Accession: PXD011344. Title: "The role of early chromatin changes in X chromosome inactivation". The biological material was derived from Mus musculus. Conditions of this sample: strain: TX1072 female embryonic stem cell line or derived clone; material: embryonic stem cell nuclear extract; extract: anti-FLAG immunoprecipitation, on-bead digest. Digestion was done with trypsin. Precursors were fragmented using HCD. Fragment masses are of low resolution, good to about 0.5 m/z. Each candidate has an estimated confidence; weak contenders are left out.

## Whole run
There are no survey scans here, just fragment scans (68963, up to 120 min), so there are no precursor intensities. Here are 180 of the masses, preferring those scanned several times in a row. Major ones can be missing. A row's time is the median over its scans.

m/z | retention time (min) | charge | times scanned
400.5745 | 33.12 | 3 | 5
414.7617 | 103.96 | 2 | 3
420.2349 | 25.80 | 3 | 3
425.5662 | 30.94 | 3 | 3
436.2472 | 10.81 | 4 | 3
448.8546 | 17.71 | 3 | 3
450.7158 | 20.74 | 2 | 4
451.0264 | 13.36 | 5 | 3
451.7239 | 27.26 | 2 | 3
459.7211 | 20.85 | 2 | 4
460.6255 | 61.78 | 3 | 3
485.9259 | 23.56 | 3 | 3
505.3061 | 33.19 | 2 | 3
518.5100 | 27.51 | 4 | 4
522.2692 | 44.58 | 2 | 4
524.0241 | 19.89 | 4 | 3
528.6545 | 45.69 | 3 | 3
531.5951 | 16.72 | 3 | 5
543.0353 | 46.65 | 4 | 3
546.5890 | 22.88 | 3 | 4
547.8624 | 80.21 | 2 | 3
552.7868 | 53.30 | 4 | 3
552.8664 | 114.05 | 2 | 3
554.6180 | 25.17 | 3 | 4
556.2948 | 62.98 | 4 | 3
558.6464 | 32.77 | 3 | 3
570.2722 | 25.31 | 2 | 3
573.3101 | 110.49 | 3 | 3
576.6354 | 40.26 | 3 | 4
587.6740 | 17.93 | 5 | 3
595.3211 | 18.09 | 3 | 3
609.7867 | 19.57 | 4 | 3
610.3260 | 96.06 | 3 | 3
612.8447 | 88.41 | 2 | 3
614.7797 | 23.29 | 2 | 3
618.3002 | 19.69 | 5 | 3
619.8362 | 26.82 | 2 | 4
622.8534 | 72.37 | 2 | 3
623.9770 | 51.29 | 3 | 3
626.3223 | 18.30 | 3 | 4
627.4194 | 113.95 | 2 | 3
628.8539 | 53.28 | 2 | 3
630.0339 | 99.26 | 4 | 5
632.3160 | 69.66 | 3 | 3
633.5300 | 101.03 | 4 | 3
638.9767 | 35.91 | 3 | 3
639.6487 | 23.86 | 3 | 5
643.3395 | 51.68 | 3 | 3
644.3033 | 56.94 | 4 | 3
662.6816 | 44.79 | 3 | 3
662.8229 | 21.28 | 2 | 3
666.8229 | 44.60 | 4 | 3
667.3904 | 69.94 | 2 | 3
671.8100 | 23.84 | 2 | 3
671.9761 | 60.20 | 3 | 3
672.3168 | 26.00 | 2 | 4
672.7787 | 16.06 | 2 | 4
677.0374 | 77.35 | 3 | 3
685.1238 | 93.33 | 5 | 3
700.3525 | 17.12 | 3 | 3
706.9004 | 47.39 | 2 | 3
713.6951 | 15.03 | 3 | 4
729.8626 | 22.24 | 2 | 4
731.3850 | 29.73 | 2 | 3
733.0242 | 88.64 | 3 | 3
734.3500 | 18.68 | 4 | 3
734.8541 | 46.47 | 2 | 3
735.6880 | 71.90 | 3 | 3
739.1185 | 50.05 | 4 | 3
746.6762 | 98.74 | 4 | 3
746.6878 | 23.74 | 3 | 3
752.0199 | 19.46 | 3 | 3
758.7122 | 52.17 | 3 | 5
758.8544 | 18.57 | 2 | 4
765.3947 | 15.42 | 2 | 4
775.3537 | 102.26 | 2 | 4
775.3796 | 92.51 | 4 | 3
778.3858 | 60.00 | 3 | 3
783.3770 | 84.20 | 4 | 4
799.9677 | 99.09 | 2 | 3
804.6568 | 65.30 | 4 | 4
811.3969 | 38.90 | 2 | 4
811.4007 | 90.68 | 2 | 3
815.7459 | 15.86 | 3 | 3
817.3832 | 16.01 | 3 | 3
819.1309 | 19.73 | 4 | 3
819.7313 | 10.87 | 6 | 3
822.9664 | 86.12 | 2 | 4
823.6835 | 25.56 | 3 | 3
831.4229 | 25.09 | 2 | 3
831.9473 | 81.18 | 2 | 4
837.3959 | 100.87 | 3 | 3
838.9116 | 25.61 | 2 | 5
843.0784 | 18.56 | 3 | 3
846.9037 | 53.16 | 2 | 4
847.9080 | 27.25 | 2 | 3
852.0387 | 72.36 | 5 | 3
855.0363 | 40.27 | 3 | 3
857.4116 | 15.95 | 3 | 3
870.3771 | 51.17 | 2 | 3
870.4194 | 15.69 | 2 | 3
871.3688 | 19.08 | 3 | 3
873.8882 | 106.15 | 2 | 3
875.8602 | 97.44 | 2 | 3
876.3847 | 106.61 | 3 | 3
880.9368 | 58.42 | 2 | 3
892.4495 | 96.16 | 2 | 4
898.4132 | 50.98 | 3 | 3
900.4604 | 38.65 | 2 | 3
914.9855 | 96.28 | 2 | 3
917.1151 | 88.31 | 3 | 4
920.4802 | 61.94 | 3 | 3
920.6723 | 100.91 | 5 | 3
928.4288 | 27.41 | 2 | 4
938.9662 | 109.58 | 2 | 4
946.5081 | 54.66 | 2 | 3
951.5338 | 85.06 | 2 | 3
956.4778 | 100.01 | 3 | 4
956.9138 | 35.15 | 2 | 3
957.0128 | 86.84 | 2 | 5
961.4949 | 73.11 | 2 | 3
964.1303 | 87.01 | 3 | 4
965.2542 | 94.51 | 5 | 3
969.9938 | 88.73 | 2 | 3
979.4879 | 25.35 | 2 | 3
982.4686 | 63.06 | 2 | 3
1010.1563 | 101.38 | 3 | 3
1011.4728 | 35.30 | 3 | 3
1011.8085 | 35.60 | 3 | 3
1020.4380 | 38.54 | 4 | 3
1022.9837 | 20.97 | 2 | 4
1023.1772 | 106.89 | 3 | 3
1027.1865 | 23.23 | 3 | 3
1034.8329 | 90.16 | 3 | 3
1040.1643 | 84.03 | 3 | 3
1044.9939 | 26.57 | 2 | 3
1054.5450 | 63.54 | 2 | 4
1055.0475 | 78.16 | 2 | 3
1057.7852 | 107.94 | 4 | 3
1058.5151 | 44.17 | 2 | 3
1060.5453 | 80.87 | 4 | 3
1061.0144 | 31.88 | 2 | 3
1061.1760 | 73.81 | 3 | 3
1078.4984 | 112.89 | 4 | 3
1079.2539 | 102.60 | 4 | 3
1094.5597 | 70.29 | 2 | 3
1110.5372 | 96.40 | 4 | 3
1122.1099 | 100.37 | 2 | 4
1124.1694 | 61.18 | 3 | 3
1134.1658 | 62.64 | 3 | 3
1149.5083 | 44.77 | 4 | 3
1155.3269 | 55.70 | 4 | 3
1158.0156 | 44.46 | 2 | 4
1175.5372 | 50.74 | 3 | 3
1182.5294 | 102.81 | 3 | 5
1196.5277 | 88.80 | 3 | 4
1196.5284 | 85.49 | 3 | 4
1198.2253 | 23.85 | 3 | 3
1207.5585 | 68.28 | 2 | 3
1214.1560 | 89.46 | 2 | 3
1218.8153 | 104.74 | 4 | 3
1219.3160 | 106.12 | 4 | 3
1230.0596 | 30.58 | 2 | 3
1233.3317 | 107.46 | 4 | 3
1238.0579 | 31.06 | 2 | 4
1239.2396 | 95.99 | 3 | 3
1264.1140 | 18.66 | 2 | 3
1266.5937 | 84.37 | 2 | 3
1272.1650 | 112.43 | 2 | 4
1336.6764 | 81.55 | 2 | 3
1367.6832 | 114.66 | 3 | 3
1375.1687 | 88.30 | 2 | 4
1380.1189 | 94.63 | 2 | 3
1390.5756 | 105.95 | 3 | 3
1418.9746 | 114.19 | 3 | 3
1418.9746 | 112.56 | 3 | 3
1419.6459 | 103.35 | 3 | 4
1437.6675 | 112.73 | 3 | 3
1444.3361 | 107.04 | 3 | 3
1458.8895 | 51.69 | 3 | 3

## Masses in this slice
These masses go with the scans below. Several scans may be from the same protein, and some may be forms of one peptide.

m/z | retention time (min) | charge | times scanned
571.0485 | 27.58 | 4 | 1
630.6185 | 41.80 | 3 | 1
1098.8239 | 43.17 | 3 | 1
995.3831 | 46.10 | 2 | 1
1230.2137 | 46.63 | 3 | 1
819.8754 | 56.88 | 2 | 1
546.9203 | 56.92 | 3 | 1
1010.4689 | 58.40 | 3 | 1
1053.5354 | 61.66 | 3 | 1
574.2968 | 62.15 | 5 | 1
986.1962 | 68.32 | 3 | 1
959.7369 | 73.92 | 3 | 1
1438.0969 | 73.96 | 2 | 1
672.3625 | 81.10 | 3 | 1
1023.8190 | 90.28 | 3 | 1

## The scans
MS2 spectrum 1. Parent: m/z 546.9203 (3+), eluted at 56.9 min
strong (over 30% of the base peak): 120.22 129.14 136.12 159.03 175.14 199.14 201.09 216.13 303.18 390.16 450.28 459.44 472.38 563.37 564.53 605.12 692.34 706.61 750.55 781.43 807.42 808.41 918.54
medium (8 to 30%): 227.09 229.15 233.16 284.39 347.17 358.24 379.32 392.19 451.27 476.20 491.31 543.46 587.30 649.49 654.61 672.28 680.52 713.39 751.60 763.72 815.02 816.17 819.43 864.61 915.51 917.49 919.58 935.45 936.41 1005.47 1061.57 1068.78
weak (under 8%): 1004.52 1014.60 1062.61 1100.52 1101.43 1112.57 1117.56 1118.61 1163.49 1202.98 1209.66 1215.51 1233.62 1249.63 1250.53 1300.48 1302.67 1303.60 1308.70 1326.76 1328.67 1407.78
Peptide call: SQMEEVQDELFQR
Certainty: 99%
From: Epidermal growth factor receptor kinase substrate 8 (Eps8, Q08509)
Fragment annotation:
175.14	y1 +R
303.18	y2 +Q
450.28	y3 +F
563.37	y4 +L
692.34	y5 +E
807.42	y6 +D
935.45	y7 +Q
1163.49	y9 +EV
216.13	b2 +SQ
347.17	b3 +M
476.20	b4 +E
605.12	b5 +E
917.49	y7-H2O
587.30	b5-H2O
120.22	immonium F
451.27	y3 isotope
808.41	y6 isotope
936.41	y7 isotope

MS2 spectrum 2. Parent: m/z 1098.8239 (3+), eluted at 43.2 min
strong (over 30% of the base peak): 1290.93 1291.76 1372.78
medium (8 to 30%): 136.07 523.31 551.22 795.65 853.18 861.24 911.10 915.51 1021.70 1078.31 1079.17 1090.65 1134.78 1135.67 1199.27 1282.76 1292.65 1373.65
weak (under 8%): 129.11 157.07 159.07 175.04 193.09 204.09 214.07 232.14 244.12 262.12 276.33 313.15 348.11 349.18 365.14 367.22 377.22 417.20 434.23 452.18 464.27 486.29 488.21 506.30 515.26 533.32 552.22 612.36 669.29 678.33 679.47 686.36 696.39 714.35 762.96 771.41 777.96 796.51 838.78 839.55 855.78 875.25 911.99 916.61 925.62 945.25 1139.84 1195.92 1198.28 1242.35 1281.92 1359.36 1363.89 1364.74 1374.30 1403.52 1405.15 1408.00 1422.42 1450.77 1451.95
Peptide call: SSGYGVYPSQLN[Deamidated]GYGSSPPYSQMDREHSSR
Certainty: 25%
Other contenders: SSGYGVYPSQLNGYGSSPPYSQ[Deamidated]MDREHSSR (prob. 25%); anything else (prob. 50%)
From: Epidermal growth factor receptor kinase substrate 8 (Eps8, Q08509), if the peptide is right
Fragment annotation (top candidate):
262.12	y2 +SR
349.18	y3 +S
486.29	y4 +H
771.41	y6 +RE
795.65	y13 2+
911.10	y16 2+ +GSS
1078.31	y19 2+ +N[Deamidated]GY
1134.78	y20 2+ +L
1199.27	y21 2+ +Q
1290.93	y23 2+ +PS
861.24	y23 3+
1372.78	y24 2+ +Y
915.51	y24 3+
1422.42	y25 2+ +V
1450.77	y26 2+ +G
232.14	b3 +SSG
452.18	b5 +YG
551.22	b6 +V
714.35	b7 +Y
853.18	b17 2+
214.07	b3-H2O
434.23	b5-H2O
533.32	b6-H2O
696.39	b7-H2O
204.09	a3
523.31	a6
136.07	immonium Y
552.22	b6 isotope

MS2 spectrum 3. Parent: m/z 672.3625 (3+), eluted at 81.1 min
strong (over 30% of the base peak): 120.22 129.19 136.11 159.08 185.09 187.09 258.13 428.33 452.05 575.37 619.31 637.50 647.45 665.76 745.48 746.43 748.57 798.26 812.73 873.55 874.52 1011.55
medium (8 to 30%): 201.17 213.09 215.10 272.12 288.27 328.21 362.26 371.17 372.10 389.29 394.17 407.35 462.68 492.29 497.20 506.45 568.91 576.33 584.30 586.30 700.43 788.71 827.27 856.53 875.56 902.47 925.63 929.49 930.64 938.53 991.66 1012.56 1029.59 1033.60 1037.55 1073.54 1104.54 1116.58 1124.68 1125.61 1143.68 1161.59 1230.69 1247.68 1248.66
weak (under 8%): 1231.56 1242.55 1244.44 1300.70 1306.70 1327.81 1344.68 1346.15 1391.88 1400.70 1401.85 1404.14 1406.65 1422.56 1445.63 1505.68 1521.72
Peptide call: SPVFSHLSSSLQGLWTIR
Certainty: 99%
From: ATP-binding cassette sub-family C member 4 (Abcc4, E9Q236)
Fragment annotation:
288.27	y2 +IR
389.29	y3 +T
575.37	y4 +W
745.48	y6 +GL
873.55	y7 +Q
1073.54	y9 +SL
1247.68	y11 +SS
185.09	b2 +SP
328.21	b6 2+
428.33	b8 2+ +LS
1029.59	b10 +SS
1327.81	b13 +LQG
856.53	y7-NH3
1143.68	y10-NH3
1230.69	y11-NH3
462.68	b9-H2O 2+
1011.55	b10-H2O
506.45	b10-H2O 2+
120.22	immonium F
159.08	immonium W
576.33	y4 isotope
746.43	y6 isotope
874.52	y7 isotope
1012.56	b10-H2O isotope
1231.56	y11-NH3 isotope
1248.66	y11 isotope

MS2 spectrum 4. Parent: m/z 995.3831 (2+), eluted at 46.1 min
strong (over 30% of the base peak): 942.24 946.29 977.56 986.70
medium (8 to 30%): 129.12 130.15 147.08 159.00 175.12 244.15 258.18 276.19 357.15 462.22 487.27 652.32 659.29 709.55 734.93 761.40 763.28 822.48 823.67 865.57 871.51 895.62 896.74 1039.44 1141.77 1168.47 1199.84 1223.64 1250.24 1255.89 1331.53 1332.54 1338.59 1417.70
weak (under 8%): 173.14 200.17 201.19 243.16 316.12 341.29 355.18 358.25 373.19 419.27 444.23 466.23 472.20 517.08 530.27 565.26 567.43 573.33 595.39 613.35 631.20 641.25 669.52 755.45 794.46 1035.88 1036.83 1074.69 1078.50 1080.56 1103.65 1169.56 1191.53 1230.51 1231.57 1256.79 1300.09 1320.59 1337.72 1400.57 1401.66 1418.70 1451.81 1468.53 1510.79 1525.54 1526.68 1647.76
Peptide call: EMGFGHYEEEESCWEK
Certainty: 99%
From: Peptidyl-prolyl cis-trans isomerase-like 4 (Ppil4, Q9CXG3)
Fragment annotation:
147.08	y1 +K
276.19	y2 +E
462.22	y3 +W
565.26	y4 +C
652.32	y5 +S
1039.44	y8 +EEE
1168.47	y9 +E
1331.53	y10 +Y
1468.53	y11 +H
734.93	y11 2+
1525.54	y12 +G
865.57	y14 2+ +GF
659.29	b6
822.48	b7 +Y
1080.56	b9 +EE
1338.59	b11 +EE
129.12	y1-H2O
130.15	y1-NH3
258.18	y2-H2O
444.23	y3-H2O
243.16	b2-H2O
641.25	b6-H2O
1191.53	b10-H2O
1320.59	b11-H2O
631.20	a6
794.46	a7
763.28	y12 2+ or y6-H2O
986.70	precursor-H2O 2+
159.00	immonium W
1169.56	y9 isotope
1332.54	y10 isotope
1526.68	y12 isotope

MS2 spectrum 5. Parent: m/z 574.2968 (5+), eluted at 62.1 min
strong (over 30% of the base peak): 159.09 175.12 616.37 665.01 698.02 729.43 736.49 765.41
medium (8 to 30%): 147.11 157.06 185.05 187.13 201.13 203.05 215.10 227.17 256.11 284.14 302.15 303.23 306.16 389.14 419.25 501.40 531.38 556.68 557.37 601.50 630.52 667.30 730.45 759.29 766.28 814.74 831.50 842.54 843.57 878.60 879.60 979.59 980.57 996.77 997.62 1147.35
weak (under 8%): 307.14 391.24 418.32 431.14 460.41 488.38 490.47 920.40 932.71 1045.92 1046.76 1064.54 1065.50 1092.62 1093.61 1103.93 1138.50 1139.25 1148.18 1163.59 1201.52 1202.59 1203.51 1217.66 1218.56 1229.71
Peptide call: DSVSSVSDVSQYRVEHLTTFVLDRK
Certainty: 99%
From: Epidermal growth factor receptor kinase substrate 8 (Eps8, Q08509)
Fragment annotation:
147.11	y1 +K
303.23	y2 +R
418.32	y3 +D
531.38	y4 +L
878.60	y7 +TFV
979.59	y8 +T
490.47	y8 2+
1092.62	y9 +L
1229.71	y10 +H
729.43	y12 2+ +VE
996.77	y16 2+
665.01	y16 3+
1103.93	y18 2+ +DV
736.49	y18 3+
1147.35	y19 2+ +S
765.41	y19 3+
203.05	b2 +DS
302.15	b3 +V
389.14	b4 +S
185.05	b2-H2O
284.14	b3-H2O
557.37	b6-H2O
175.12	a2
630.52	y5 or b17 3+
698.02	y17 3+ or b19 3+
759.29	b8-H2O or y19-H2O 3+
980.57	y8 isotope

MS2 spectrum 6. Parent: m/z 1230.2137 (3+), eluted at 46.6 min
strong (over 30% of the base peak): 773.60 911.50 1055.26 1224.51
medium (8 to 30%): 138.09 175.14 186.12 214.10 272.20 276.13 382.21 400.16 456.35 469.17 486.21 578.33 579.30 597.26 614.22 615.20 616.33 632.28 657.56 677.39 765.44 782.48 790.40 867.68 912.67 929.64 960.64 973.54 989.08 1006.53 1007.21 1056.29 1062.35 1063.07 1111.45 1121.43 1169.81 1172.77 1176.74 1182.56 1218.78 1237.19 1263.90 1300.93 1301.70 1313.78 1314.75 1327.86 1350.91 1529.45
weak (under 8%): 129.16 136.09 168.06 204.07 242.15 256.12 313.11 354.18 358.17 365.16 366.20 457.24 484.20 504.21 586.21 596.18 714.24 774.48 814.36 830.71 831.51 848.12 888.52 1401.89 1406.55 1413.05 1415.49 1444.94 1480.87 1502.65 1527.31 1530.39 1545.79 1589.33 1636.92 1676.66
Peptide call: YSNFSSNSFQSSRPSPGPSGSPSYASSFSSPQDTR at M+1
Certainty: 80%
Other contenders: QGSGSSQPMEVQEGYGFGSDDPYSSAEPHVSGMKR (prob. 5%)
From: FH1/FH2 domain-containing protein 3 (Fhod3, Q76LL6), if the peptide is right
Fragment annotation (top candidate):
175.14	y1 +R
276.13	y2 +T
616.33	y5 +PQD
790.40	y7 +SS
469.17	y8 2+ +F
1111.45	y10 +SS
1182.56	y11 +A
1529.45	y14 +PSY
765.44	y14 2+
929.64	y18 2+
1176.74	y23 2+
1263.90	y25 2+ +SS
1327.86	y26 2+ +Q
1444.94	y28 2+ +SF
365.16	b3 +YSN
1676.66	b15
1415.49	y13-NH3
484.20	a4
1530.39	y14 isotope

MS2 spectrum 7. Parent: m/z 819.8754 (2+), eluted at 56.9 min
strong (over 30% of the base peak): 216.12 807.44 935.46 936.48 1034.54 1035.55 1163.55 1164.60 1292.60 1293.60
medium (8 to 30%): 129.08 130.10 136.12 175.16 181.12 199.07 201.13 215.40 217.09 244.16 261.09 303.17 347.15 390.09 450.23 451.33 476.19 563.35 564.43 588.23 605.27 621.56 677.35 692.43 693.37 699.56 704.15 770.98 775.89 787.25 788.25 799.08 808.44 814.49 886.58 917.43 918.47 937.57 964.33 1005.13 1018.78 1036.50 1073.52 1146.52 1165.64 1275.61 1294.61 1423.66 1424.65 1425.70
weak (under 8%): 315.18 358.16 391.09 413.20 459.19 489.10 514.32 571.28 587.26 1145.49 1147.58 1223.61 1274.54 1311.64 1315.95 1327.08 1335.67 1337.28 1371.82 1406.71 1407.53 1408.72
Same neutral mass as scan 1, in a different charge state and at about the same time. The peaks in common include scan 1's y1, y2, y3, y4, y5, y6, y7 and y9.
Peptide call: SQMEEVQDELFQR
Certainty: 99%
From: Epidermal growth factor receptor kinase substrate 8 (Eps8, Q08509)
Fragment annotation:
175.16	y1 +R
303.17	y2 +Q
450.23	y3 +F
563.35	y4 +L
692.43	y5 +E
807.44	y6 +D
935.46	y7 +Q
1034.54	y8 +V
1163.55	y9 +E
1292.60	y10 +E
1423.66	y11 +M
216.12	b2 +SQ
347.15	b3 +M
476.19	b4 +E
605.27	b5 +E
704.15	b6 +V
917.43	y7-H2O
918.47	y7-NH3
1145.49	y9-H2O
1146.52	y9-NH3
1274.54	y10-H2O
1275.61	y10-NH3
1406.71	y11-NH3
199.07	b2-NH3
459.19	b4-NH3
587.26	b5-H2O
588.23	b5-NH3
451.33	y3 isotope
693.37	y5 isotope
808.44	y6 isotope
936.48	y7 isotope
1035.55	y8 isotope
1147.58	y9-NH3 isotope
1164.60	y9 isotope
1293.60	y10 isotope
1407.53	y11-NH3 isotope
1424.65	y11 isotope

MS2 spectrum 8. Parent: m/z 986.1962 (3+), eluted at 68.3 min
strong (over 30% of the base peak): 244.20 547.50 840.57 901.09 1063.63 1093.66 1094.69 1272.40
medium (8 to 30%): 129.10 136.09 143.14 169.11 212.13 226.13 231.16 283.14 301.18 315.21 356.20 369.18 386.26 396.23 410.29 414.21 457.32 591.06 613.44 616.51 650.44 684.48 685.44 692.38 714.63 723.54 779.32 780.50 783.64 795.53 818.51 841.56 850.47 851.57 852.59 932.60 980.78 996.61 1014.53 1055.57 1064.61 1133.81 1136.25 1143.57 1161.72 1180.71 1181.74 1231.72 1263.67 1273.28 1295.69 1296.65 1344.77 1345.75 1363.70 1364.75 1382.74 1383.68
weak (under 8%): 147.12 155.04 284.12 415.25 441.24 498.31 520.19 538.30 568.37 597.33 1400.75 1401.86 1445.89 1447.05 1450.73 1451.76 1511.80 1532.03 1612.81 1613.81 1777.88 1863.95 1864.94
Peptide call: GATALPLRAPDPAITESDSPGVGVAGVAAAPK
Certainty: 99%
From: Tyrosine-protein kinase ABL2 (Abl2, Q4JIM5)
Fragment annotation:
147.12	y1 +K
244.20	y2 +P
315.21	y3 +A
386.26	y4 +A
457.32	y5 +A
613.44	y7 +GV
684.48	y8 +A
783.64	y9 +V
840.57	y10 +G
996.61	y12 +GV
1093.66	y13 +P
547.50	y13 2+
1180.71	y14 +S
591.06	y14 2+
1295.69	y15 +D
1382.74	y16 +S
1511.80	y17 +E
1612.81	y18 +T
1272.40	y27 2+
1450.73	y31 2+
129.10	b2 +GA
301.18	b4 +TA
414.21	b5 +L
851.57	b9
1063.63	b11 +PD
1231.72	b13 +PA
616.51	b13 2+
1344.77	b14 +I
1445.89	b15 +T
723.54	b15 2+
1863.95	b19
932.60	b19 2+
226.13	y2-H2O
369.18	y4-NH3
538.30	y6-H2O
212.13	b3-H2O
283.14	b4-H2O
396.23	b5-H2O
1143.57	b12-NH3
415.25	b5 isotope
685.44	y8 isotope
841.56	y10 isotope
852.59	b9 isotope
1064.61	b11 isotope
1094.69	y13 isotope
1181.74	y14 isotope
1296.65	y15 isotope
1345.75	b14 isotope
1383.68	y16 isotope
1447.05	b15 isotope
1613.81	y18 isotope
1864.94	b19 isotope

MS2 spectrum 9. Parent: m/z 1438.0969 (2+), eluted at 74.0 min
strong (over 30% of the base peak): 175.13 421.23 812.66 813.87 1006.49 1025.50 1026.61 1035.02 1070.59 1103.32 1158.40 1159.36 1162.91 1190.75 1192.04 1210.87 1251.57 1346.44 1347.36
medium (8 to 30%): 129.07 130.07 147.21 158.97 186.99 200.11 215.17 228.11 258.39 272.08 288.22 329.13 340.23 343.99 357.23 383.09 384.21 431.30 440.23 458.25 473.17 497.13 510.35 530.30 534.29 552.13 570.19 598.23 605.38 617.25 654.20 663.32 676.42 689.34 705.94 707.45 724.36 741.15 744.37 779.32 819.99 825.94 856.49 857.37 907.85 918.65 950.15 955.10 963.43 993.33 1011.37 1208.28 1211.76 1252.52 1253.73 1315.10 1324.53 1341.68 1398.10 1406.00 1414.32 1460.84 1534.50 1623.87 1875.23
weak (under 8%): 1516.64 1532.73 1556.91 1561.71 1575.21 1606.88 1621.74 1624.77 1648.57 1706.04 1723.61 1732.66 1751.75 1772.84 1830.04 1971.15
Peptide call: GSTSSWTMGTEESPSVTDDAADEIMDR
Certainty: 90%
From: FH1/FH2 domain-containing protein 3 (Fhod3, Q76LL6)
Fragment annotation:
175.13	y1 +R
421.23	y3 +MD
534.29	y4 +I
663.32	y5 +E
1251.57	y11
1534.50	y14 +PSV
1621.74	y15 +S
707.45	b7
1341.68	b13
272.08	y2-H2O
1516.64	y14-H2O
1732.66	y16-H2O
228.11	b3-H2O
689.34	b7-H2O
1606.88	b16-H2O
158.97	immonium W
1252.52	y11 isotope

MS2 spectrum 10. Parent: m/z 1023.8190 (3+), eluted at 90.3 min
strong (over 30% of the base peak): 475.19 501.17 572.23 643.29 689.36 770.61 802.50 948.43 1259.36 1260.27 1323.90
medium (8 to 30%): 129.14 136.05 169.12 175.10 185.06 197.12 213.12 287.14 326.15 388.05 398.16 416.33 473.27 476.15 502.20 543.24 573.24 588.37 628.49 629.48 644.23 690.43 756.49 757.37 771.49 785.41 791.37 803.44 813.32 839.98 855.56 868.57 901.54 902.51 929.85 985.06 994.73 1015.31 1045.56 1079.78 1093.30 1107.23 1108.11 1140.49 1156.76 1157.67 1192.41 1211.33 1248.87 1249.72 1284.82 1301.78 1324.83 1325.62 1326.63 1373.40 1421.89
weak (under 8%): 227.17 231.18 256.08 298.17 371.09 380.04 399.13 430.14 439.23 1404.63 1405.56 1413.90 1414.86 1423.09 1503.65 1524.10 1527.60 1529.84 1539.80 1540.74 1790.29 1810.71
Peptide call: unknown

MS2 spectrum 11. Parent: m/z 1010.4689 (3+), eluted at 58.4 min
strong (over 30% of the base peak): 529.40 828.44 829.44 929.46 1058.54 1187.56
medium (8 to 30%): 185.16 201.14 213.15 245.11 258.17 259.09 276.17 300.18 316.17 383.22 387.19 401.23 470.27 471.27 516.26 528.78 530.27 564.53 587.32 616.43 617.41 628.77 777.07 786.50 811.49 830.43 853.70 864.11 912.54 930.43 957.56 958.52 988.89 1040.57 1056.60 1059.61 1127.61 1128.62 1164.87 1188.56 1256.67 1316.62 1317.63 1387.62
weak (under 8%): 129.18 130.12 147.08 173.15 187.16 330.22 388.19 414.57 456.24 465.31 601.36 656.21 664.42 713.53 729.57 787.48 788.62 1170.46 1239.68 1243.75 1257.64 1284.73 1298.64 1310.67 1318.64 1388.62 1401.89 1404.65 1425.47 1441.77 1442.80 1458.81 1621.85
Peptide call: VLSSTINNQVAEADEAAEEETPDSPGVEK
Certainty: 90%
From: Rho GTPase-activating protein 12 (Arhgap12, Q8C0D4)
Fragment annotation:
147.08	y1 +K
276.17	y2 +E
529.40	y5 +PGV
616.43	y6 +S
828.44	y8 +PD
929.46	y9 +T
465.31	y9 2+
1058.54	y10 +E
1187.56	y11 +E
1316.62	y12 +E
1387.62	y13 +A
1458.81	y14 +A
213.15	b2 +VL
300.18	b3 +S
387.19	b4 +S
601.36	b6 +TI
957.56	b9 +NNQ
1056.60	b10 +V
528.78	b10 2+
1127.61	b11 +A
564.53	b11 2+
1256.67	b12 +E
664.42	b13 2+ +A
1442.80	b14 +D
786.50	b15 2+ +E
129.18	y1-H2O
258.17	y2-H2O
912.54	y9-NH3
1040.57	y10-H2O
1170.46	y11-NH3
1298.64	y12-H2O
470.27	b5-H2O
811.49	b8-H2O
1239.68	b12-NH3
1310.67	b13-NH3
185.16	a2
530.27	y5 isotope
617.41	y6 isotope
930.43	y9 isotope
958.52	b9 isotope
1059.61	y10 isotope
1128.62	b11 isotope
1188.56	y11 isotope
1257.64	b12 isotope
1317.63	y12 isotope
1388.62	y13 isotope

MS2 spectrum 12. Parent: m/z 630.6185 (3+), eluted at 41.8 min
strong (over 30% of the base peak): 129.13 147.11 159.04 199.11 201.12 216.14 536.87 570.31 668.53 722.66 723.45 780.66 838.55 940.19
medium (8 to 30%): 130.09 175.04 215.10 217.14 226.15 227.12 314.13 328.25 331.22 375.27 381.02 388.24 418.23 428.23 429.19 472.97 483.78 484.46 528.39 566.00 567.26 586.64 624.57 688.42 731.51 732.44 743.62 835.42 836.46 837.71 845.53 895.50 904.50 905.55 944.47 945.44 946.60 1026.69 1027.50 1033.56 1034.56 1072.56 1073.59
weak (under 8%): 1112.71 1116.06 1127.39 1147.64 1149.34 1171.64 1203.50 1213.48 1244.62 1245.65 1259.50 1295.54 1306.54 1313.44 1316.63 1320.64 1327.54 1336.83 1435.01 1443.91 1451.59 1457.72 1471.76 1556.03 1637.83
Peptide call: TNDDWWQVRPDENSK
Certainty: 99%
From: Rho GTPase-activating protein 12 (Arhgap12, Q8C0D4)
Fragment annotation:
147.11	y1 +K
845.53	y7
944.47	y8 +V
472.97	y8 2+
1072.56	y9 +Q
536.87	y9 2+
722.66	y11 2+ +WW
780.66	y12 2+ +D
837.71	y13 2+ +D
216.14	b2 +TN
331.22	b3 +D
129.13	y1-H2O
199.11	b2-NH3
314.13	b3-NH3
428.23	b4-H2O
418.23	a4
624.57	precursor-H2O 3+
159.04	immonium W

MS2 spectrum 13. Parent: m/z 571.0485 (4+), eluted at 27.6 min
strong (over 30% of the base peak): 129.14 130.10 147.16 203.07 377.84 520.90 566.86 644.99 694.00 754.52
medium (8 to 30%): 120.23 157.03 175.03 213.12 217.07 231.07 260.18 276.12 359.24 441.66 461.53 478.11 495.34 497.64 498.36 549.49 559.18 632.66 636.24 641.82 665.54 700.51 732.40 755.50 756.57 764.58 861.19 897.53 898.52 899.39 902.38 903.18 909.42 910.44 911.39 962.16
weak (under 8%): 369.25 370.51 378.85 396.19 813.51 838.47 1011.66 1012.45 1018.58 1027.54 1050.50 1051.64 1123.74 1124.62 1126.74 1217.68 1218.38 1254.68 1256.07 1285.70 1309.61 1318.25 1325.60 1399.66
Peptide call: SDFKEYEKEQDKPANLVLK
Certainty: 99%
From: Peptidyl-prolyl cis-trans isomerase-like 4 (Ppil4, Q9CXG3)
Fragment annotation:
147.16	y1 +K
260.18	y2 +L
359.24	y3 +V
754.52	y7
377.84	y7 2+
1254.68	y11
559.18	y14 3+ +YEK
902.38	y15 2+ +E
644.99	y16 3+ +K
694.00	y17 3+ +F
732.40	y18 3+ +D
203.07	b2 +SD
478.11	b4 +FK
899.39	b7 +EYE
1027.54	b8 +K
1399.66	b11 +EQD
700.51	b11 2+
764.58	b12 2+ +K
962.16	b16 2+
641.82	b16 3+
1011.66	b17 2+ +V
129.14	y1-H2O
175.03	a2
566.86	precursor-H2O 4+
120.23	immonium F
755.50	y7 isotope

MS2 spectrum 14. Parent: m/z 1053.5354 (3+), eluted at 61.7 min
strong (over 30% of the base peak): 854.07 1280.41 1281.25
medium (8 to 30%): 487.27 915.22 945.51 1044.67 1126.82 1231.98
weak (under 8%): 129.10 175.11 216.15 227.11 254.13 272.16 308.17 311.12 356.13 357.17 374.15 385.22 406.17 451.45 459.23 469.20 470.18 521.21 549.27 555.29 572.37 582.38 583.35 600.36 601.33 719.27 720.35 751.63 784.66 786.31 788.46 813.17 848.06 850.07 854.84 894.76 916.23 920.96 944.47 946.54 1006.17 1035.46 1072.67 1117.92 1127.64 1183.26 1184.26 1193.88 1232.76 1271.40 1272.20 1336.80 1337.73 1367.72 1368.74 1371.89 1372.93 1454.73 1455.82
Peptide call: ISQSALPPLPGSPAIQVNGEWETHKDSSGR
Certainty: 90%
From: Rho GTPase-activating protein 12 (Arhgap12, Q8C0D4)
Fragment annotation:
406.17	y4
1006.17	y18 2+
719.27	y20 3+ +GS
1126.82	y21 2+ +P
1183.26	y22 2+ +L
1231.98	y23 2+ +P
1280.41	y24 2+ +P
854.07	y24 3+
1336.80	y25 2+ +L
944.47	y27 3+ +SA
487.27	b5
600.36	b6 +L
469.20	b5-H2O
582.38	b6-H2O
1044.67	b11-NH3
459.23	a5
572.37	a6

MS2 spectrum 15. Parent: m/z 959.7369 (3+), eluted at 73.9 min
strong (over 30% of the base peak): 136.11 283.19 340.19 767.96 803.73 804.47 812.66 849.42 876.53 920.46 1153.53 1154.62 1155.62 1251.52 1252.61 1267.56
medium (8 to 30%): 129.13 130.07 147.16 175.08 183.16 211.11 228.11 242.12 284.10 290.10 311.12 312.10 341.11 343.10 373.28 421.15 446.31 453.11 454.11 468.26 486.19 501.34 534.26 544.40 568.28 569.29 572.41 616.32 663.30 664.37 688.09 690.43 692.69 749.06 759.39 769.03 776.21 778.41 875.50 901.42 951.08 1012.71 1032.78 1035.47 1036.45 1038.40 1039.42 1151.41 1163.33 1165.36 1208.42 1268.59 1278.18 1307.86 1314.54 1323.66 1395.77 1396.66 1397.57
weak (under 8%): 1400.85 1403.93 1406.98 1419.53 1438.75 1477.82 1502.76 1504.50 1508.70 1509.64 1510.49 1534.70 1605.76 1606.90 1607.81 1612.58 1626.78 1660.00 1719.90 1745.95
Peptide call: GSTSSWTMGTEESPSVTDDAADEIMDR at M+2
Certainty: 99%
From: FH1/FH2 domain-containing protein 3 (Fhod3, Q76LL6)
Fragment annotation:
175.08	y1 +R
290.10	y2 +D
421.15	y3 +M
534.26	y4 +I
663.30	y5 +E
778.41	y6 +D
849.42	y7 +A
920.46	y8 +A
1035.47	y9 +D
1251.52	y11 +TD
1534.70	y14 +PSV
767.96	y14 2+
1438.75	b14
812.66	b16 2+ +SV
1419.53	y13-H2O
1400.85	y26-H2O 2+
228.11	b3-H2O
803.73	b16-H2O 2+
1252.61	y11 isotope

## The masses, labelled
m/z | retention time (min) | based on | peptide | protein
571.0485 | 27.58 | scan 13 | SDFKEYEKEQDKPANLVLK | Ppil4
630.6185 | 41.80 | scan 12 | TNDDWWQVRPDENSK | Arhgap12
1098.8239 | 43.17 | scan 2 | SSGYGVYPSQLN[Deamidated]GYGSSPPYSQMDREHSSR (only a guess) | Eps8, if the peptide is right
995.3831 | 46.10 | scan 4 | EMGFGHYEEEESCWEK | Ppil4
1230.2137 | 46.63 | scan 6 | YSNFSSNSFQSSRPSPGPSGSPSYASSFSSPQDTR at M+1 (uncertain) | Fhod3, if the peptide is right
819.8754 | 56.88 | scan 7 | SQMEEVQDELFQR | Eps8
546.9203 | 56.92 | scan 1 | SQMEEVQDELFQR | Eps8
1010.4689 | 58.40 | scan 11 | VLSSTINNQVAEADEAAEEETPDSPGVEK | Arhgap12
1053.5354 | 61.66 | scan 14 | ISQSALPPLPGSPAIQVNGEWETHKDSSGR | Arhgap12
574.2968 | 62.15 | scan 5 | DSVSSVSDVSQYRVEHLTTFVLDRK | Eps8
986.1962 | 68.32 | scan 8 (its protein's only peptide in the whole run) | GATALPLRAPDPAITESDSPGVGVAGVAAAPK | Abl2 (rests on one peptide)
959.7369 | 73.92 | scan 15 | GSTSSWTMGTEESPSVTDDAADEIMDR at M+2 | Fhod3
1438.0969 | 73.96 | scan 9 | GSTSSWTMGTEESPSVTDDAADEIMDR | Fhod3
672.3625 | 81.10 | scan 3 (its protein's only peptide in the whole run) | SPVFSHLSSSLQGLWTIR | Abcc4 (rests on one peptide)
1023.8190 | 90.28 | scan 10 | unknown | -

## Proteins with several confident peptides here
- Scans 1, 5 and 7: 2 peptides of Epidermal growth factor receptor kinase substrate 8 (Eps8, Q08509). These scans cover residues 54-78 and 684-696 of its 821 residues. Scan 2 may belong here too.
- Scans 4 and 13: 2 peptides of Peptidyl-prolyl cis-trans isomerase-like 4 (Ppil4, Q9CXG3). These scans cover residues 334-352 and 414-429 of its 492 residues.
- Scans 11, 12 and 14: 3 peptides of Rho GTPase-activating protein 12 (Arhgap12, Q8C0D4). These scans cover residues 44-58, 249-278 and 561-589 of its 838 residues.